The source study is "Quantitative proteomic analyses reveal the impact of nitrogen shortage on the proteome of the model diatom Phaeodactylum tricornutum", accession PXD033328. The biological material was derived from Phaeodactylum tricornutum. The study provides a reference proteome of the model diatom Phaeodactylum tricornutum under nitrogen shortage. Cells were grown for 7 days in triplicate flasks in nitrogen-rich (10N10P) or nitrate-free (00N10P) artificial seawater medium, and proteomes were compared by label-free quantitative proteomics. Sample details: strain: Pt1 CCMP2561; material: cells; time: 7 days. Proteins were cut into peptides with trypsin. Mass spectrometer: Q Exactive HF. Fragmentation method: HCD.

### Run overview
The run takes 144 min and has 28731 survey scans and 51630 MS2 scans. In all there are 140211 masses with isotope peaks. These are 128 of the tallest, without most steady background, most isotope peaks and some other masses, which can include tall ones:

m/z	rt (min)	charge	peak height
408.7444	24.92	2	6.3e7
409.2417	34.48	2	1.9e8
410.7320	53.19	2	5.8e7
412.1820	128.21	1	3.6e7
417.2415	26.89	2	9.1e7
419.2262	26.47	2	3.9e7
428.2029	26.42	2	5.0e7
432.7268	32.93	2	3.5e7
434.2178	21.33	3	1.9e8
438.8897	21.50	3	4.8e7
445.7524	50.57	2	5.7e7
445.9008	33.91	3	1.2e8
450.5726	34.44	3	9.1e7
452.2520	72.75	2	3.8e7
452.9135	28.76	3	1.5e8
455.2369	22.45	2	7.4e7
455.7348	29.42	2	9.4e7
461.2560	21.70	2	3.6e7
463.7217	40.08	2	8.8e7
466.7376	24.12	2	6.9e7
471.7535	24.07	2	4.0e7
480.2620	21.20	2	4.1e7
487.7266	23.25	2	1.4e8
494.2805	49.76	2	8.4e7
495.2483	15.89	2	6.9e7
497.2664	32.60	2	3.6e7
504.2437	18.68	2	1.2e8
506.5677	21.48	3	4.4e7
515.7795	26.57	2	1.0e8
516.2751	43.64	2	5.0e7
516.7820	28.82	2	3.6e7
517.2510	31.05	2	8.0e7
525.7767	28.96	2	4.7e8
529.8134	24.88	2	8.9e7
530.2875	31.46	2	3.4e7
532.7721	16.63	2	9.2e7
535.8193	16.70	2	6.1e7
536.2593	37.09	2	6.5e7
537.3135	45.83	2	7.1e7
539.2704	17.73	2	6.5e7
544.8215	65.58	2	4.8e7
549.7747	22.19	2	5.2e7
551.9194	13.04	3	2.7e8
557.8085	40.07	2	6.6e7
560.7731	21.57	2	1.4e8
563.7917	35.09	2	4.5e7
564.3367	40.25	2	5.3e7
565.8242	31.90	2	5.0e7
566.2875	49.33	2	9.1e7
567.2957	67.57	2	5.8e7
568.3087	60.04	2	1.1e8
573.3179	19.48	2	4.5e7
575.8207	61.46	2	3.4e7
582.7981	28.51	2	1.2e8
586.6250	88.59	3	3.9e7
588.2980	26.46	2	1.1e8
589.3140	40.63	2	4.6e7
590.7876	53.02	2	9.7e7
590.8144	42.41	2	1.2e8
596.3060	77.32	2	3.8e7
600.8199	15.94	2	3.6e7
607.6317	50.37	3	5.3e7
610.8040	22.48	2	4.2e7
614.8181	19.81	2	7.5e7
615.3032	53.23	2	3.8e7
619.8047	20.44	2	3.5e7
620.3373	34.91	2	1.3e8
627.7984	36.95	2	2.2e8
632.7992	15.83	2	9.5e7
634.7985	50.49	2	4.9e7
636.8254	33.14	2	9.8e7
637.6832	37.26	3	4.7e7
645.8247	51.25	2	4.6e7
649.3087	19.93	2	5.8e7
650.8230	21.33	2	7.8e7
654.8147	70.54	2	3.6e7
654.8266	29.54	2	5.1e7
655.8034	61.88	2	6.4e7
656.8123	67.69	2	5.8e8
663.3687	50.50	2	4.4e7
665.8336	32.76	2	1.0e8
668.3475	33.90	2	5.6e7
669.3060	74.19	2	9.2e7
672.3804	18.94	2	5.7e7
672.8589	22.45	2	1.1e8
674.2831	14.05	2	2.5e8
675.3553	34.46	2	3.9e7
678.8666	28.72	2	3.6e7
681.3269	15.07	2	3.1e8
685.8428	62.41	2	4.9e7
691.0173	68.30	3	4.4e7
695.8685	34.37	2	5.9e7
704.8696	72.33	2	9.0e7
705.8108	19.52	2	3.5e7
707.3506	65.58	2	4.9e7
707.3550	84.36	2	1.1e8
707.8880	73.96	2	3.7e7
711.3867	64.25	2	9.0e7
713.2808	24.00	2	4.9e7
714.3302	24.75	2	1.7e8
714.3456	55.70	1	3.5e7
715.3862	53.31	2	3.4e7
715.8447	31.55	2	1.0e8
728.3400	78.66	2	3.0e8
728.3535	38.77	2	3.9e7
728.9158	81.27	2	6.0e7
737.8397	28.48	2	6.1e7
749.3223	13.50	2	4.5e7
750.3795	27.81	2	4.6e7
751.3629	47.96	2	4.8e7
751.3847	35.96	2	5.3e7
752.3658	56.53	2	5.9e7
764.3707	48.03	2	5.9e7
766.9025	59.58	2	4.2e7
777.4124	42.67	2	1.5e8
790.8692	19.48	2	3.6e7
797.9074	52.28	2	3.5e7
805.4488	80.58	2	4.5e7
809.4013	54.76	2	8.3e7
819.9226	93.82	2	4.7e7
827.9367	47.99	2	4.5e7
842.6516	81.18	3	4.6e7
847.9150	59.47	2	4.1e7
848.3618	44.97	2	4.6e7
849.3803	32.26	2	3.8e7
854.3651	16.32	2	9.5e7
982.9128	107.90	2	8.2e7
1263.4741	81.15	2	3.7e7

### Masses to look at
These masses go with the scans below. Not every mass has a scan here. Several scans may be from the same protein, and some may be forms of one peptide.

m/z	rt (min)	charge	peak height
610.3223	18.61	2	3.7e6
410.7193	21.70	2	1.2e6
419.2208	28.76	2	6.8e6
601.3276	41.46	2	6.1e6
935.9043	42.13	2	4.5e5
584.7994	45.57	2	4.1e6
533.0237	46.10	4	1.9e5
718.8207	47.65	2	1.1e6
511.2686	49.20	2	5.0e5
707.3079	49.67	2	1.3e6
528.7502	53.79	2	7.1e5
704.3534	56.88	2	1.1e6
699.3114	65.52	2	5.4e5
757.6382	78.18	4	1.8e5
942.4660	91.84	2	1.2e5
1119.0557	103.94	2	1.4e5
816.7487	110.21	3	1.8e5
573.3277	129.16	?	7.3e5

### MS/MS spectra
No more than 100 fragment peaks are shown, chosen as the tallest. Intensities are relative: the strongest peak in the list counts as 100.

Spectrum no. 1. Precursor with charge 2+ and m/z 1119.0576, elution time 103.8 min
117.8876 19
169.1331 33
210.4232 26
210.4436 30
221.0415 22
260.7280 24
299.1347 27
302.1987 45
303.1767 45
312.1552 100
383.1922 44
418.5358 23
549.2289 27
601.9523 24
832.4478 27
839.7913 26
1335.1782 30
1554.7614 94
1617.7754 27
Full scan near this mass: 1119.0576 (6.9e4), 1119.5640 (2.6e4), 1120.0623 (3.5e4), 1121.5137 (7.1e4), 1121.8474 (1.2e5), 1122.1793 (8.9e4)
Shortlist:
- SNPVDAVSSYQSAVSLLTDAGR	uncertain, 60%
From: Alpha-soluble NSF attachment protein (SNAP, B7G602), if the peptide is right
Assigned peaks: 312.16 = int(PVD), 1554.76 = y(15), 303.18 = y(3), 383.19 = int(PVDA), 299.13 = b(3), 832.45 = y(8)

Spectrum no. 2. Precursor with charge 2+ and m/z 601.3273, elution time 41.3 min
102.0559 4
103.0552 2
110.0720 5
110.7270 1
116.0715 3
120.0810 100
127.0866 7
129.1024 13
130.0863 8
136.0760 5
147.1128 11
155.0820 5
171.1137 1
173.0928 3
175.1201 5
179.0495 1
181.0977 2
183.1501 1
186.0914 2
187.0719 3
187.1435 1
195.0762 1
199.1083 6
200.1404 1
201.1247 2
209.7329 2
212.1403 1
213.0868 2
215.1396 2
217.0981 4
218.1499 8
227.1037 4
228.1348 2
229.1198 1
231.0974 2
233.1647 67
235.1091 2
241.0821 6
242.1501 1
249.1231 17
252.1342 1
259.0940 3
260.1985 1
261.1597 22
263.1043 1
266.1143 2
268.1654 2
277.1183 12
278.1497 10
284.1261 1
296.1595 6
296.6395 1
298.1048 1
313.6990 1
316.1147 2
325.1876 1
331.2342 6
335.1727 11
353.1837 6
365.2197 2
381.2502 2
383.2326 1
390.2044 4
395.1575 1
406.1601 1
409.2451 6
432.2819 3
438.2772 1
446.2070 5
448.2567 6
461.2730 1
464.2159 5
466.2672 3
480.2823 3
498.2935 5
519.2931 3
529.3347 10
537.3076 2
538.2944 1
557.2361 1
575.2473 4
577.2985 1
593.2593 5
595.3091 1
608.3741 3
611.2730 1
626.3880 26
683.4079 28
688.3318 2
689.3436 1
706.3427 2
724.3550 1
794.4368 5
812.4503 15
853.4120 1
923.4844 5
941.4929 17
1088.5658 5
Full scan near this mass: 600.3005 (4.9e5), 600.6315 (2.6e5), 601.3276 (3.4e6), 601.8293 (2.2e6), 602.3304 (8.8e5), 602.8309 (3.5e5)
Shortlist:
- IFEEGPPTIAK	secure, 99%
From: Acetyl-coa carboxylase (ACC1, B7G7S4)
Assigned peaks: 120.08 = imm F, 233.16 = a(2), 683.41 = y(7), 626.39 = y(6), 261.16 = b(2), 249.12 = int(FE-CO), 941.49 = y(9), 812.45 = y(8), 129.10 = y(1)-H2O, 277.12 = int(FE), 147.11 = y(1), 529.33 = y(5), 278.15 = int(PPT-H2O), 130.09 = y(1)-NH3, 218.15 = y(2), 127.09 = int(GP-CO), 296.16 = int(PPT), 241.08 = int(EE-H2O), 331.23 = y(3), 409.25 = int(PPTI), 353.18 = int(GPPT), 199.11 = int(PT), 1088.57 = y(10), 155.08 = int(GP), 794.44 = y(8)-H2O, 923.48 = y(9)-H2O, 102.06 = imm E, 390.20 = b(3), 608.37 = y(6)-H2O, 480.28 = int(PPTIA), 259.09 = int(EE), 187.07 = int(EG), 432.28 = y(4), 231.10 = int(EE-CO), 266.11 = int(EGP-H2O), 201.12 = y(2)-NH3, 316.11 = int(EEG), 215.14 = int(TI), 181.10 = int(PT-H2O), 313.70 = y(6)^2, 171.11 = int(PT-CO), 406.16 = int(FEE), 298.10 = int(EEG-H2O), 853.41 = b(8)-H2O, 187.14 = int(TI-CO), 252.13 = int(GPP), 200.14 = y(2)-H2O, 284.13 = int(EGP)

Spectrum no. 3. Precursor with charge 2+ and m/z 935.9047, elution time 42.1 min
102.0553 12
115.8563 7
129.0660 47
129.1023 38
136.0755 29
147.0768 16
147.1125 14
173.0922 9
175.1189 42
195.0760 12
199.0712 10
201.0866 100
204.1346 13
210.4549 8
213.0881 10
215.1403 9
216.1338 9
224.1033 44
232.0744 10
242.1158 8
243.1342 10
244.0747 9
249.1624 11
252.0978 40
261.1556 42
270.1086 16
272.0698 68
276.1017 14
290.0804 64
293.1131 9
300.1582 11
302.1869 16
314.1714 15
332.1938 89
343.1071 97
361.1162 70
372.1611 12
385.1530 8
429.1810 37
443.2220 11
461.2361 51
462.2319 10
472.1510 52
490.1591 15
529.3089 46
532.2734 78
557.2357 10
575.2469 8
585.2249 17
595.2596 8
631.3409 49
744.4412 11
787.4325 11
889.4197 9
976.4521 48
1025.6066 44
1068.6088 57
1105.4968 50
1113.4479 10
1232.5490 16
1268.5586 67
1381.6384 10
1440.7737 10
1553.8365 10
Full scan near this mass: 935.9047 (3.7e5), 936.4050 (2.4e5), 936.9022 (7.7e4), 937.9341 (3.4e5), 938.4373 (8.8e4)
Shortlist:
- EC[Carbamidomethyl]AELYESEEVAEAGGK	secure, 99%
From: Alpha-soluble NSF attachment protein (SNAP, B7G602)
Assigned peaks: 201.09 = int(AE), 343.11 = b(3)-H2O, 332.19 = y(4), 532.27 = y(6), 361.12 = b(3), 272.07 = b(2)-H2O, 1268.56 = y(12), 290.08 = b(2), 472.15 = b(4)-H2O, 461.24 = y(5), 1105.50 = y(11), 631.34 = y(7), 976.45 = y(10), 129.07 = int(AG), 261.16 = y(3), 129.10 = y(1)-H2O, 136.08 = imm Y, 585.22 = b(5)-H2O, 490.16 = b(4), 314.17 = int(AEL), 147.11 = y(1), 204.13 = y(2), 102.06 = a(1), 443.22 = y(5)-H2O, 232.07 = int(C[Carbamidomethyl]A), 243.13 = int(EL), 1381.64 = y(13), 173.09 = int(AE-CO), 889.42 = y(9), 293.11 = int(YE), 215.14 = int(EL-CO)

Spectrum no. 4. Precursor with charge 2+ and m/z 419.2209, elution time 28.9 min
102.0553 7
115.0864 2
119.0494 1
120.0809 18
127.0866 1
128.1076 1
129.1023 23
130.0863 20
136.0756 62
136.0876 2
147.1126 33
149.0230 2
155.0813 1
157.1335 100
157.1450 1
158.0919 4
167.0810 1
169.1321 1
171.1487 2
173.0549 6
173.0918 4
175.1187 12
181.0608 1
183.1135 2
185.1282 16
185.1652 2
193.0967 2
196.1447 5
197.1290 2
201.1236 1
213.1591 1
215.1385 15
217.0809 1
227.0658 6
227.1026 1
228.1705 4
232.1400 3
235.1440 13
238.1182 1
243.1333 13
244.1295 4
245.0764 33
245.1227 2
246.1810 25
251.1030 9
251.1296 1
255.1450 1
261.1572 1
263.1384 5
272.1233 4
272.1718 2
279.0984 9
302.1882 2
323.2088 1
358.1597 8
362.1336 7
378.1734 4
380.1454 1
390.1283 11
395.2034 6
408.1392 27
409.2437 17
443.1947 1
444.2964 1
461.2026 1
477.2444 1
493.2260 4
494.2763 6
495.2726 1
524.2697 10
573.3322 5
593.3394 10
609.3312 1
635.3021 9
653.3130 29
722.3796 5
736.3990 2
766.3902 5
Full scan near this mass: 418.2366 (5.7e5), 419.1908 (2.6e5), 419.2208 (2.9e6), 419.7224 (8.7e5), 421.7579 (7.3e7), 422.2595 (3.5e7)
Shortlist:
- ALEDYVK	secure, 99%
From: Acetyl-coa carboxylase (ACC1, B7G7S4)
Assigned peaks: 157.13 = a(2), 136.08 = imm Y, 147.11 = y(1), 245.08 = int(ED), 653.31 = y(5), 408.14 = int(EDY), 246.18 = y(2), 129.10 = y(1)-H2O, 130.09 = y(1)-NH3, 409.24 = y(3), 185.13 = b(2), 215.14 = int(LE-CO), 243.13 = int(LE), 235.14 = int(YV-CO), 390.13 = int(EDY-H2O), 524.27 = y(4), 251.10 = int(DY-CO), 635.30 = y(5)-H2O, 279.10 = int(DY), 358.16 = int(LED), 102.06 = imm E, 227.07 = int(ED-H2O), 766.39 = y(6), 263.14 = int(YV), 228.17 = y(2)-H2O, 217.08 = int(ED-CO)

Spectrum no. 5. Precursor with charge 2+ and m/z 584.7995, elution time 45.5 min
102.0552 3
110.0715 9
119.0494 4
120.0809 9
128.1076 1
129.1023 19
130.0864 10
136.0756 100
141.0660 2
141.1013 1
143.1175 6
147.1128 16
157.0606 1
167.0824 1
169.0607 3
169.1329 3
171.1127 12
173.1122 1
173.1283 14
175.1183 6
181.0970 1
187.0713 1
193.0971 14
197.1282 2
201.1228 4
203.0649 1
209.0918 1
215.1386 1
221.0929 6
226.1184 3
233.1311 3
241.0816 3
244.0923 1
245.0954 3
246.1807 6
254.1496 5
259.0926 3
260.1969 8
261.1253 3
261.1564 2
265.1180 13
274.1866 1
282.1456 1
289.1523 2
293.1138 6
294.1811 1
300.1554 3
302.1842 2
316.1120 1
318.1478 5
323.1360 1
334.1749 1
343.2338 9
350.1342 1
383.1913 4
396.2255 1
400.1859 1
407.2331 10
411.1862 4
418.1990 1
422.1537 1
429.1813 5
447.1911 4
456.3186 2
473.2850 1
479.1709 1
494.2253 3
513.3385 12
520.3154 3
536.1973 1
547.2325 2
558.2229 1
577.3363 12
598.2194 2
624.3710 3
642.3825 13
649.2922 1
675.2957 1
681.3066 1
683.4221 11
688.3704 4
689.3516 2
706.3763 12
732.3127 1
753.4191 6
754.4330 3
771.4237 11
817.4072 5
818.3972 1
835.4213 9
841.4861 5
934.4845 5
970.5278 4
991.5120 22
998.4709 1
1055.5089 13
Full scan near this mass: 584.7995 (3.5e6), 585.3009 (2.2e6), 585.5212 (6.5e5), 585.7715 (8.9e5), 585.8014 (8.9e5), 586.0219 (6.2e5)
Shortlist:
- IGYEEGLM[Oxidation]IK	secure, 99%
From: Acetyl-coa carboxylase (ACC1, B7G7S4)
Assigned peaks: 136.08 = imm Y, 991.51 = y(9)-CH4SO, 129.10 = y(1)-H2O, 147.11 = y(1), 193.10 = int(GY-CO), 265.12 = int(YE-CO), 642.38 = y(6)-CH4SO, 1055.51 = y(9), 171.11 = b(2), 577.34 = y(5), 706.38 = y(6), 513.34 = y(5)-CH4SO, 771.42 = y(7)-CH4SO, 130.09 = y(1)-NH3, 407.23 = y(3), 835.42 = y(7), 343.23 = y(3)-CH4SO, 260.20 = y(2), 143.12 = a(2), 221.09 = int(GY), 293.11 = int(YE), 934.48 = y(8)-CH4SO, 318.15 = int(GLM[Oxidation]), 817.41 = y(7)-H2O, 688.37 = y(6)-H2O, 447.19 = int(EGLM[Oxidation]), 102.06 = imm E, 233.13 = int(LM[Oxidation]-CO), 169.06 = int(EG-H2O), 300.16 = int(EGL), 520.32 = y(4), 259.09 = int(EE), 261.13 = int(LM[Oxidation]), 241.08 = int(EE-H2O), 456.32 = y(4)-CH4SO, 689.35 = y(6)-NH3, 350.13 = int(GYE), 334.17 = b(3), 316.11 = int(EEG), 187.07 = int(EG), 282.15 = int(EGL-H2O), 818.40 = y(7)-NH3, 422.15 = int(YEE)

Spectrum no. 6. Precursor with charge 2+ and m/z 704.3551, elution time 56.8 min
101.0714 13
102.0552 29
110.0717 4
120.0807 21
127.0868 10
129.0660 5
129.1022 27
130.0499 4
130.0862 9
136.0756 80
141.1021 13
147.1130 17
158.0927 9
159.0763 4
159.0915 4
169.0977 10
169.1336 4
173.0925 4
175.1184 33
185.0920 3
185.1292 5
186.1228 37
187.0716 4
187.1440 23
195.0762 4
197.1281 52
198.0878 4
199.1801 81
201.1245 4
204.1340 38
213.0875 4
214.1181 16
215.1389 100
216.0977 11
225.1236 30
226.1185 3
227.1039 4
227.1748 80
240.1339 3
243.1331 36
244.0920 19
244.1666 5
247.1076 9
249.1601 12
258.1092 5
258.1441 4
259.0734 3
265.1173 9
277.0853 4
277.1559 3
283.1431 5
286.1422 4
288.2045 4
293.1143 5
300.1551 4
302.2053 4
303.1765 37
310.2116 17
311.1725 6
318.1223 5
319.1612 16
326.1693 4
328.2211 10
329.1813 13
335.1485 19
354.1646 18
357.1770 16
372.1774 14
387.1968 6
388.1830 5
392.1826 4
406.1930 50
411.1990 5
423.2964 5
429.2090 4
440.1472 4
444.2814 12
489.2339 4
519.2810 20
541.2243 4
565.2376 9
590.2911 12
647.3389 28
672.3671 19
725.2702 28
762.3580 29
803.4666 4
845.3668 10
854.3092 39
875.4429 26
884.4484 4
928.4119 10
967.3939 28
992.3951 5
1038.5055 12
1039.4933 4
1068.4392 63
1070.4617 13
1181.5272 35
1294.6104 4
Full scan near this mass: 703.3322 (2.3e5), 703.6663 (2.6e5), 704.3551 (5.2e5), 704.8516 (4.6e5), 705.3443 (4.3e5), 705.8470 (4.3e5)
Shortlist:
- ILITLEC[Carbamidomethyl]TEC[Carbamidomethyl]R	secure, 99%
From: Large ribosomal subunit protein bL33c (rpl33, A0T0D5)
Assigned peaks: 199.18 = a(2), 227.17 = b(2), 1068.44 = y(8), 854.31 = y(6), 1181.53 = y(9), 175.12 = y(1), 102.06 = imm E, 725.27 = y(5), 967.39 = y(7), 335.15 = y(2), 310.21 = int(LIT-H2O), 328.22 = int(LIT), 565.24 = y(4), 158.09 = y(1)-NH3, 423.30 = b(4)-H2O, 318.12 = y(2)-NH3, 1294.61 = y(10)

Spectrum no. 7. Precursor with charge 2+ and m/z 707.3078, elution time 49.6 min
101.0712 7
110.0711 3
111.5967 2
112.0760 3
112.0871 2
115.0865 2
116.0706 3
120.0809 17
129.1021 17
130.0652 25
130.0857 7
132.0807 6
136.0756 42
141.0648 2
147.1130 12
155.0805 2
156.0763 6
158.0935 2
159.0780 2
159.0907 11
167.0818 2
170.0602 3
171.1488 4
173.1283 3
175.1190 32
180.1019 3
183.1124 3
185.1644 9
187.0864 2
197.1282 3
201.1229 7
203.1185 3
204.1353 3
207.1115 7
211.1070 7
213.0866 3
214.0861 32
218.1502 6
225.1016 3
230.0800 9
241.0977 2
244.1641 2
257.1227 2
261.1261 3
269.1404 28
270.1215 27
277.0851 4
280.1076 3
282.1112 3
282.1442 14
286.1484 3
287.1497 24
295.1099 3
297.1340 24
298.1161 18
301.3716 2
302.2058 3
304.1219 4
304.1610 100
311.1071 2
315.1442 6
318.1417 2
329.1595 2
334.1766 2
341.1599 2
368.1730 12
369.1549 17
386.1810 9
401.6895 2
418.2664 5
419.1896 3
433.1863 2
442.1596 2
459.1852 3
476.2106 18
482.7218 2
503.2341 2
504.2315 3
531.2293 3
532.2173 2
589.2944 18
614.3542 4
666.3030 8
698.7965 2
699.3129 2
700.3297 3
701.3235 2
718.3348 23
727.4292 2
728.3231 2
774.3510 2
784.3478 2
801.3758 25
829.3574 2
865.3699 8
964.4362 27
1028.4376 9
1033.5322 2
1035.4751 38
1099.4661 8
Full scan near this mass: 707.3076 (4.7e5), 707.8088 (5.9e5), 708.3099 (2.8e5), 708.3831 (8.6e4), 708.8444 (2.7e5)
Shortlist:
- QWAYM[Oxidation]ELGDER	secure, 99%
From: Acetyl-coa carboxylase (ACC1, B7G7S4)
Assigned peaks: 304.16 = y(2), 136.08 = imm Y, 1035.48 = y(9)-CH4SO, 175.12 = y(1), 964.44 = y(8)-CH4SO, 801.38 = y(7)-CH4SO, 287.15 = a(2), 297.13 = b(2)-H2O, 718.33 = y(6), 589.29 = y(5), 298.12 = b(2)-NH3, 476.21 = y(4), 369.15 = b(3)-NH3, 368.17 = b(3)-H2O, 159.09 = imm W, 1028.44 = y(8), 386.18 = b(3), 865.37 = y(7), 1099.47 = y(9), 101.07 = a(1), 315.14 = b(2), 277.09 = int(M[Oxidation]E), 700.33 = y(6)-H2O, 419.19 = y(3), 459.19 = y(4)-NH3, 286.15 = y(2)-H2O, 531.23 = b(4)-H2O, 698.80 = prec-NH3^2, 158.09 = y(1)-NH3, 112.09 = imm R-NH3, 532.22 = b(4)-NH3, 433.19 = y(7)^2, 311.11 = int(YM[Oxidation])

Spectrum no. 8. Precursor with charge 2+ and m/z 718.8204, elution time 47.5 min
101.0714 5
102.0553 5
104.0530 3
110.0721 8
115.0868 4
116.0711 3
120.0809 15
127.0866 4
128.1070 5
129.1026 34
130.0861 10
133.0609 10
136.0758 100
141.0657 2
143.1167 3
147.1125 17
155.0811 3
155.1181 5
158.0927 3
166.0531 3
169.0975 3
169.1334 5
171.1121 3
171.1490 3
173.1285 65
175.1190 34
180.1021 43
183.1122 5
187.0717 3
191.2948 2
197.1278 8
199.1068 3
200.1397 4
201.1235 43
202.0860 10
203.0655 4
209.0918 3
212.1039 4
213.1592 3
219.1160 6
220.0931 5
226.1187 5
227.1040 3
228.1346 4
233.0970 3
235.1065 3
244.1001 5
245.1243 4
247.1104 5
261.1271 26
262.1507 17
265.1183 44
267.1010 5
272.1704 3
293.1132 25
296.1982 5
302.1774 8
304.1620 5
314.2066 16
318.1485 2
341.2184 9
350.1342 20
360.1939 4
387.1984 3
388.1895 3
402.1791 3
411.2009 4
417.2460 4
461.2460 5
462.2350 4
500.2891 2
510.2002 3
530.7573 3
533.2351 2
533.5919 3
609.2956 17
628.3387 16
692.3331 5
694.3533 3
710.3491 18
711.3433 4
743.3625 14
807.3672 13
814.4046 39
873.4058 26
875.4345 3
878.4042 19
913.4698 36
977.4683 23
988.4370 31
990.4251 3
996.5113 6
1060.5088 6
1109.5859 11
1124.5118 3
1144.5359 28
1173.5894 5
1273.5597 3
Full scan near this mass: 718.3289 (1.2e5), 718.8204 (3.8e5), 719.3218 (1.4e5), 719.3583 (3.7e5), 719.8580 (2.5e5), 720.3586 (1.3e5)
Shortlist:
- YEGVDYTFAESR	secure, 99%
From: Alpha-soluble NSF attachment protein (SNAP, B7G602)
Assigned peaks: 136.08 = imm Y, 265.12 = a(2), 175.12 = y(1), 988.44 = y(8), 1144.54 = y(10), 873.41 = y(7), 293.11 = b(2), 350.13 = b(3), 710.35 = y(6), 609.30 = y(5), 262.15 = y(2), 120.08 = imm F, 692.33 = y(6)-H2O, 102.06 = imm E, 245.12 = y(2)-NH3, 462.24 = y(4), 158.09 = y(1)-NH3, 1273.56 = y(11)

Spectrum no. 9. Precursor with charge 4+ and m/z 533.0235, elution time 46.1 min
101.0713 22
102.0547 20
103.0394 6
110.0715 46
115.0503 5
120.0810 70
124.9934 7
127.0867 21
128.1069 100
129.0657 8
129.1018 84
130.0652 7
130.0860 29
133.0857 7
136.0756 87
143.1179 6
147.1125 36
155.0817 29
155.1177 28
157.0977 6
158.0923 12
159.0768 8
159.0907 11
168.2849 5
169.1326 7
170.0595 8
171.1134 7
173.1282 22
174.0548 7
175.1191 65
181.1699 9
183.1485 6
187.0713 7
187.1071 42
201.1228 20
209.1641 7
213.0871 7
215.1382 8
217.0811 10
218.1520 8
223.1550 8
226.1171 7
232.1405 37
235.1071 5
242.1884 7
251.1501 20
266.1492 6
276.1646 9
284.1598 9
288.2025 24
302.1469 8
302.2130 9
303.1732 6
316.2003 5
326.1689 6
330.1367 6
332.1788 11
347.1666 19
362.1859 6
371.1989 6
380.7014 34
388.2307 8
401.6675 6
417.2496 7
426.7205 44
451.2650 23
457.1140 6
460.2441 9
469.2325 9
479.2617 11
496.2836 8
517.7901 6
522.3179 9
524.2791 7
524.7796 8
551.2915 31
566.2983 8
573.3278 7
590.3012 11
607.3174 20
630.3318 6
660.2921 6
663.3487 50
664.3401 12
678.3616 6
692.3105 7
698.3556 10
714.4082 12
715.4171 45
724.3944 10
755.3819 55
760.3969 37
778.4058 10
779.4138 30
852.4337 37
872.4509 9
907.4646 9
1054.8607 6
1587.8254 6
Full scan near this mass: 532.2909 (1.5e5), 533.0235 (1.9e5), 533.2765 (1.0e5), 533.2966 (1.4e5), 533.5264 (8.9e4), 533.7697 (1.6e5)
Shortlist:
- HLEVQIVGDEHGNAVALN[Deamidated]GR	probable, 90%
From: Acetyl-coa carboxylase (ACC1, B7G7S4)
Assigned peaks: 175.12 = y(1), 110.07 = imm H, 232.14 = y(2), 451.27 = a(4), 101.07 = imm Q, 102.05 = imm E, 607.32 = b(5), 251.15 = b(2), 347.17 = y(3), 158.09 = y(1)-NH3, 479.26 = b(4), 872.45 = y(9), 223.16 = a(2), 362.19 = b(3)-H2O, 330.14 = y(3)-NH3, 266.15 = y(5)^2

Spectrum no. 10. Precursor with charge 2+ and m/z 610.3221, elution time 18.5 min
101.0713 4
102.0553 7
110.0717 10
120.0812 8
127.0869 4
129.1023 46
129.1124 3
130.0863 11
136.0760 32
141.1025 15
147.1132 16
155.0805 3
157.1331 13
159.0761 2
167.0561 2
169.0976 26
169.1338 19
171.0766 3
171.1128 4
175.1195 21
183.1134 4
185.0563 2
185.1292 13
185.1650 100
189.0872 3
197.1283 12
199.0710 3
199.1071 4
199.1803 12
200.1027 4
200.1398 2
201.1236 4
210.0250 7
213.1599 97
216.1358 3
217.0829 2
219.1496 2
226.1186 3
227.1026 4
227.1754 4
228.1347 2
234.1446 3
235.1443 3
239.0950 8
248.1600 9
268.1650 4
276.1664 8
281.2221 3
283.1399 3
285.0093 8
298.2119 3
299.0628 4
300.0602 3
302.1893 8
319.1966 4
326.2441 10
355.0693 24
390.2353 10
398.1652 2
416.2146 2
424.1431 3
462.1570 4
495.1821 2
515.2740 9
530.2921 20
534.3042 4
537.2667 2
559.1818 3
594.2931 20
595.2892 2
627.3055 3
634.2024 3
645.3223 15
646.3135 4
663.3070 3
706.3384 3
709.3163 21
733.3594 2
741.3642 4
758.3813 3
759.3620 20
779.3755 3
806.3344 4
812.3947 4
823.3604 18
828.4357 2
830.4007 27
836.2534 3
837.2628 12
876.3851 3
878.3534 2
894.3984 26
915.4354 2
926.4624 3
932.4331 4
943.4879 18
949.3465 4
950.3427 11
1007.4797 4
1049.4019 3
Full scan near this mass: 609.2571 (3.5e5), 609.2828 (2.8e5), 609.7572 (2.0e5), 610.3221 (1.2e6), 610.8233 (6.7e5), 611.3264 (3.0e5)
Shortlist:
- VLIANN[Deamidated]GM[Oxidation]AATK	secure, 99%
From: Acetyl-coa carboxylase (ACC1, B7G7S4)
Assigned peaks: 185.17 = a(2), 213.16 = b(2), 129.10 = y(1)-H2O, 830.40 = b(8), 894.40 = y(9), 709.32 = y(7), 759.36 = y(8)-CH4SO, 594.29 = y(6), 530.29 = y(6)-CH4SO, 823.36 = y(8), 943.49 = y(10)-CH4SO, 147.11 = y(1), 645.32 = y(7)-CH4SO, 185.13 = int(IA), 157.13 = int(IA-CO), 199.18 = int(LI-CO), 130.09 = y(1)-NH3, 390.24 = y(4), 326.24 = b(3), 248.16 = y(2), 1007.48 = y(10), 227.18 = int(LI), 319.20 = y(3), 806.33 = y(8)-NH3, 812.39 = b(8)-H2O, 298.21 = int(LIA), 876.39 = y(9)-H2O, 537.27 = y(5)

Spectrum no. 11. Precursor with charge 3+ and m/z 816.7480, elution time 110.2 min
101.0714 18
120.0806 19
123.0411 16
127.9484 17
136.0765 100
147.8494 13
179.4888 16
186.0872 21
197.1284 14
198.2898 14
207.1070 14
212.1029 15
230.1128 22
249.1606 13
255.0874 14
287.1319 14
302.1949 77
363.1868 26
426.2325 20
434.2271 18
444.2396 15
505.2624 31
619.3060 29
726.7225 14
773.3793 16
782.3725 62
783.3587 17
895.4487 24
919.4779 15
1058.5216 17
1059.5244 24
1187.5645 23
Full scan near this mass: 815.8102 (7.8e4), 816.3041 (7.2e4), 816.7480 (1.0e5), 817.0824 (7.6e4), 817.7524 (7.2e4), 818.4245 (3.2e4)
Shortlist:
- LTQTIGYVGAGTVEYLYNAATDK	probable, 90%
From: Acetyl-coa carboxylase (ACC1, B7G7S4)
Assigned peaks: 136.08 = imm Y, 782.37 = y(7), 505.26 = y(5), 619.31 = y(6), 363.19 = y(3), 895.45 = y(8), 1187.56 = y(10), 230.11 = int(TQ), 186.09 = int(NA), 426.23 = b(4)-H2O, 101.07 = imm Q, 434.23 = y(4), 1058.52 = y(9), 212.10 = int(TQ-H2O), 444.24 = b(4), 197.13 = b(2)-H2O

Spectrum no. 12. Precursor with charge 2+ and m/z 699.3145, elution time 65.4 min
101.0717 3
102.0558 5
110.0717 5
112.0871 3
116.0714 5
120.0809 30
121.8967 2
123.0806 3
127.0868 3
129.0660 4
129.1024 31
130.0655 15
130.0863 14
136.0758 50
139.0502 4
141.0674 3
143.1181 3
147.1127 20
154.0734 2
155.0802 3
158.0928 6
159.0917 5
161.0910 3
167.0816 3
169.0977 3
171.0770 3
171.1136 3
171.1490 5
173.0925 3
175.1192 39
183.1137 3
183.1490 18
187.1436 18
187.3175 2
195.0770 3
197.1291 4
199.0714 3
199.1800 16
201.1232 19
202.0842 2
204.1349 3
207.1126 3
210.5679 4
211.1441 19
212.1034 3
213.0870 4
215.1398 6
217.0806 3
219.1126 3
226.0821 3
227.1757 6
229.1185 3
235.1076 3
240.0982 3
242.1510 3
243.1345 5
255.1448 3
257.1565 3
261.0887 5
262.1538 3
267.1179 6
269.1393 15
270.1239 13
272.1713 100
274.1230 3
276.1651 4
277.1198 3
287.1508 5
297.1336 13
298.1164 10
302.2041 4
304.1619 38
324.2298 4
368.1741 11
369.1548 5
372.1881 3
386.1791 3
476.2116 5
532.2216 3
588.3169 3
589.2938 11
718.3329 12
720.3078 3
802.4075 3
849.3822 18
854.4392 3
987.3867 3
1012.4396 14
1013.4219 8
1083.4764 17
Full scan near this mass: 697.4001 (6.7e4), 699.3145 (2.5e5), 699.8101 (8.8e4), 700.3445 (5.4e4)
Compared with scan 7, this peptide measures about 15.99 Da lighter. Shared peaks include scan 7's b(3), y(1), y(2), y(4), y(5) and y(6). Moved by the same mass: scan 7's y(7) to 849.38, y(8) to 1012.44, y(9) to 1083.48.
Shortlist:
- QWAYMELGDER	secure, 99%
From: Acetyl-coa carboxylase (ACC1, B7G7S4)
Assigned peaks: 136.08 = imm Y, 175.12 = y(1), 304.16 = y(2), 849.38 = y(7), 1083.48 = y(9), 1012.44 = y(8), 297.13 = b(2)-H2O, 718.33 = y(6), 368.17 = b(3)-H2O, 589.29 = y(5), 298.12 = b(2)-NH3, 158.09 = y(1)-NH3, 369.15 = b(3)-NH3, 102.06 = imm E, 159.09 = imm W, 287.15 = a(2), 476.21 = y(4), 101.07 = a(1), 532.22 = b(4)-NH3, 112.09 = imm R-NH3, 386.18 = b(3)

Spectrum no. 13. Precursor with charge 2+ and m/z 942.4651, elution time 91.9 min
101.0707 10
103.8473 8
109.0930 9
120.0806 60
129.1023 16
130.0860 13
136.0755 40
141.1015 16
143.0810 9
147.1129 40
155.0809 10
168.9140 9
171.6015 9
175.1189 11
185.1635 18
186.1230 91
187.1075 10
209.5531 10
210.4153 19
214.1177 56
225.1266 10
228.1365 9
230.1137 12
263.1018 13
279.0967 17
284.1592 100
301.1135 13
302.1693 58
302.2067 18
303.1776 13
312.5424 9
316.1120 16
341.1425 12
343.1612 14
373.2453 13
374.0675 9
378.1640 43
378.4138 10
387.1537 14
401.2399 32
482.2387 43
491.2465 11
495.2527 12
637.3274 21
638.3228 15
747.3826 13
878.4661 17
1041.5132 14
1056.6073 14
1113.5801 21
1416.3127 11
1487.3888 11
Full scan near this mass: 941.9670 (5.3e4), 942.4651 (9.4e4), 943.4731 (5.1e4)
Shortlist:
- NVEDAAELYLQAANAYK as its M+1 isotope	favoured, 80%
From: Alpha-soluble NSF attachment protein (SNAP, B7G602), if the peptide is right
Assigned peaks: 186.12 = a(2), 214.12 = b(2), 136.08 = imm Y, 147.11 = y(1), 637.33 = y(6), 878.47 = y(8), 129.10 = y(1)-H2O, 316.11 = int(EDA), 343.16 = b(3), 130.09 = y(1)-NH3, 495.25 = y(4), 101.07 = imm Q

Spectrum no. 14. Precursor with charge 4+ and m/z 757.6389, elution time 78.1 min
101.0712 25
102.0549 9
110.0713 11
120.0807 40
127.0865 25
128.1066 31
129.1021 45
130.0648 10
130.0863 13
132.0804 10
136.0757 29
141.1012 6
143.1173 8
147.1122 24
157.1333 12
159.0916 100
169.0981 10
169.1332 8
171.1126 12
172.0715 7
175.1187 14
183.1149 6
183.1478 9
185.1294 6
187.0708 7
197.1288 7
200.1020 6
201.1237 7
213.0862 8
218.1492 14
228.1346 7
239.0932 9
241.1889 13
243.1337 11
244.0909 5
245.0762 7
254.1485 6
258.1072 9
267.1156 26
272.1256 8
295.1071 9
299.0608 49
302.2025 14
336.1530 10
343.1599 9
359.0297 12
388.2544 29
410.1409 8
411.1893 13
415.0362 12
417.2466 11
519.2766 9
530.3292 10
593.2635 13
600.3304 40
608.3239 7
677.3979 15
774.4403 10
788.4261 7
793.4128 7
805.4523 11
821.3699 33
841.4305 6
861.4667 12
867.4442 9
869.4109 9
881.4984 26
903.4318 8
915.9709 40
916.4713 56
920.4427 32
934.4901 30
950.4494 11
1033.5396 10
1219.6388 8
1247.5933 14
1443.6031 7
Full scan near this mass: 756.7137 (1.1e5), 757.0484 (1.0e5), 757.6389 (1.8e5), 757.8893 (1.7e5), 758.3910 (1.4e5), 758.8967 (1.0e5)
Shortlist:
- LAQEQGVDAVWPGWGHASEKPALPDGLAK	probable, 90%
From: Acetyl-coa carboxylase (ACC1, B7G7S4)
Assigned peaks: 159.09 = imm W, 916.47 = y(18)^2+i, 129.10 = y(1)-H2O, 915.97 = y(18)^2, 600.33 = y(6), 388.25 = y(4), 881.50 = y(9), 101.07 = imm Q, 147.11 = y(1), 218.15 = y(2), 130.09 = y(1)-NH3, 157.13 = a(2), 110.07 = imm H, 243.13 = y(5)-H2O^2, 867.44 = y(17)^2, 343.16 = int(GVDA), 102.05 = imm E, 201.12 = y(2)-NH3, 185.13 = b(2)

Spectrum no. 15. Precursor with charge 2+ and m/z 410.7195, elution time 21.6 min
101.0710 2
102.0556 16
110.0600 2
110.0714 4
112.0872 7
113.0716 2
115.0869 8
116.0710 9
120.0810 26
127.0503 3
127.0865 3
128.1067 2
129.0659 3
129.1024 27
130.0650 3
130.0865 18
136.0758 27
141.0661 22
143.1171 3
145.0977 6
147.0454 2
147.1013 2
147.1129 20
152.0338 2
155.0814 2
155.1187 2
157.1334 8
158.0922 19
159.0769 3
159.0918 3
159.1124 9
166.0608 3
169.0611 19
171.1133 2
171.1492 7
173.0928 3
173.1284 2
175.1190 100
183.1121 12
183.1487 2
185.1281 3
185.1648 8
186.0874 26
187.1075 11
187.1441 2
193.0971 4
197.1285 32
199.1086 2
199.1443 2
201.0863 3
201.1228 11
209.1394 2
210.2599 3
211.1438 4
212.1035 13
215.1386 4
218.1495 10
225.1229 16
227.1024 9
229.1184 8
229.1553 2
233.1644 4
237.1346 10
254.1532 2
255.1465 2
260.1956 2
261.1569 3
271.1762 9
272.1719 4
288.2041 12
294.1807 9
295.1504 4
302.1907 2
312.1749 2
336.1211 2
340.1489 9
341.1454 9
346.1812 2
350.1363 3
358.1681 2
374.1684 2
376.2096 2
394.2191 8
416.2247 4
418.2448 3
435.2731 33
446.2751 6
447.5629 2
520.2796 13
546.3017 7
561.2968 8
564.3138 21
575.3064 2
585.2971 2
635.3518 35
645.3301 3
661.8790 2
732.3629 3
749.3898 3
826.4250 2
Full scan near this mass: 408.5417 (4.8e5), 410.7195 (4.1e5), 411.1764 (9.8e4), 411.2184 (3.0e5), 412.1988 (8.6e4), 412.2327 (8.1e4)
Shortlist:
- ANAEFIR	secure, 99%
From: Acetyl-coa carboxylase (ACC1, B7G7S4)
Assigned peaks: 175.12 = y(1), 635.35 = y(5), 435.27 = y(3), 186.09 = b(2), 120.08 = imm F, 564.31 = y(4), 169.06 = b(2)-NH3, 158.09 = a(2), 102.06 = imm E, 288.20 = y(2), 271.18 = y(2)-NH3, 546.30 = y(4)-H2O, 112.09 = imm R-NH3, 732.36 = y(6)-NH3, 749.39 = y(6), 418.24 = y(3)-NH3

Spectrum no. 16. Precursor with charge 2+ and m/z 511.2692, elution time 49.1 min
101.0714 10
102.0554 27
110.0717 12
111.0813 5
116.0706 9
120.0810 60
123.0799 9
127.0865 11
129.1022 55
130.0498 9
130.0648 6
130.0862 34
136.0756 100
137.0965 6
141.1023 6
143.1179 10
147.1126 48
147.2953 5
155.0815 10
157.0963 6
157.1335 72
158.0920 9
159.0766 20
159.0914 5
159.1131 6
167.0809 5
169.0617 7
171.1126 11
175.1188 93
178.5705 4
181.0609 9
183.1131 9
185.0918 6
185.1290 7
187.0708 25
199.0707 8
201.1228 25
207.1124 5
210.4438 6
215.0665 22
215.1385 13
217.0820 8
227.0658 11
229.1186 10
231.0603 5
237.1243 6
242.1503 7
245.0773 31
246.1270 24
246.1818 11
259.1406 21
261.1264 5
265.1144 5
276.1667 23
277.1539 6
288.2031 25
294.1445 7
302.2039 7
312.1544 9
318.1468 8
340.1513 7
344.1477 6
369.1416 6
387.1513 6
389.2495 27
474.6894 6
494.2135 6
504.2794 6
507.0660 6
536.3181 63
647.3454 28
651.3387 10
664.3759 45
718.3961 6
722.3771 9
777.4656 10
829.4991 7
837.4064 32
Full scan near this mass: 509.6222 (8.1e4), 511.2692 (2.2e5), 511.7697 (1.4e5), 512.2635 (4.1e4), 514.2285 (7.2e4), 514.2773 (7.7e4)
Shortlist:
- EDIQFLTR	secure, 99%
From: isopentenyl-diphosphate Delta-isomerase (PTTT1_LOCUS11233, A0A8J9S1E4)
Assigned peaks: 175.12 = y(1), 536.32 = y(4), 120.08 = imm F, 664.38 = y(5), 245.08 = b(2), 647.35 = y(5)-NH3, 102.06 = a(1), 389.25 = y(3), 276.17 = y(2), 259.14 = y(2)-NH3, 227.07 = b(2)-H2O, 101.07 = imm Q, 777.47 = y(6), 158.09 = y(1)-NH3, 217.08 = a(2), 340.15 = b(3)-H2O

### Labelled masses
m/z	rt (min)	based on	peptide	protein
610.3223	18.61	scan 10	VLIANN[Deamidated]GM[Oxidation]AATK	ACC1
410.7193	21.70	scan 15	ANAEFIR	ACC1
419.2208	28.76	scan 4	ALEDYVK	ACC1
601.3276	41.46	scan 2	IFEEGPPTIAK	ACC1
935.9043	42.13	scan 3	EC[Carbamidomethyl]AELYESEEVAEAGGK	SNAP
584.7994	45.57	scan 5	IGYEEGLM[Oxidation]IK	ACC1
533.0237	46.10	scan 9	HLEVQIVGDEHGNAVALN[Deamidated]GR	ACC1
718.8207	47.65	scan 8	YEGVDYTFAESR	SNAP
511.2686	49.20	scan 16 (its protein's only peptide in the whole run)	EDIQFLTR	isopentenyl-diphosphate Delta-isomerase (A0A8J9S1E4) (rests on one peptide)
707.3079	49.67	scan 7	QWAYM[Oxidation]ELGDER	ACC1
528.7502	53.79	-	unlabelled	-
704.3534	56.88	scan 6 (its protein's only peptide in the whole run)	ILITLEC[Carbamidomethyl]TEC[Carbamidomethyl]R	rpl33 (rests on one peptide)
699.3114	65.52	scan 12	QWAYMELGDER	ACC1
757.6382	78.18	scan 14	LAQEQGVDAVWPGWGHASEKPALPDGLAK	ACC1
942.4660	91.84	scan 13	NVEDAAELYLQAANAYK as its M+1 isotope (uncertain)	SNAP, if the peptide is right
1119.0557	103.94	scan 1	SNPVDAVSSYQSAVSLLTDAGR (uncertain)	SNAP, if the peptide is right
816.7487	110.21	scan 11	LTQTIGYVGAGTVEYLYNAATDK	ACC1
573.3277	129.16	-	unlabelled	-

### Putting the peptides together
- Scans 2, 4, 5, 7, 9, 10, 11, 12, 14 and 15: 9 peptides of Acetyl-coa carboxylase (ACC1, B7G7S4). These scans cover residues 76-82, 93-104, 111-121, 136-142, 168-196, 277-286, 332-351, 362-372 and 386-408 of its 2092 residues.
- Scans 3 and 8: 2 peptides of Alpha-soluble NSF attachment protein (SNAP, B7G602). These scans cover residues 126-142 and 239-250 of its 313 residues. Scans 1 and 13 may belong here too.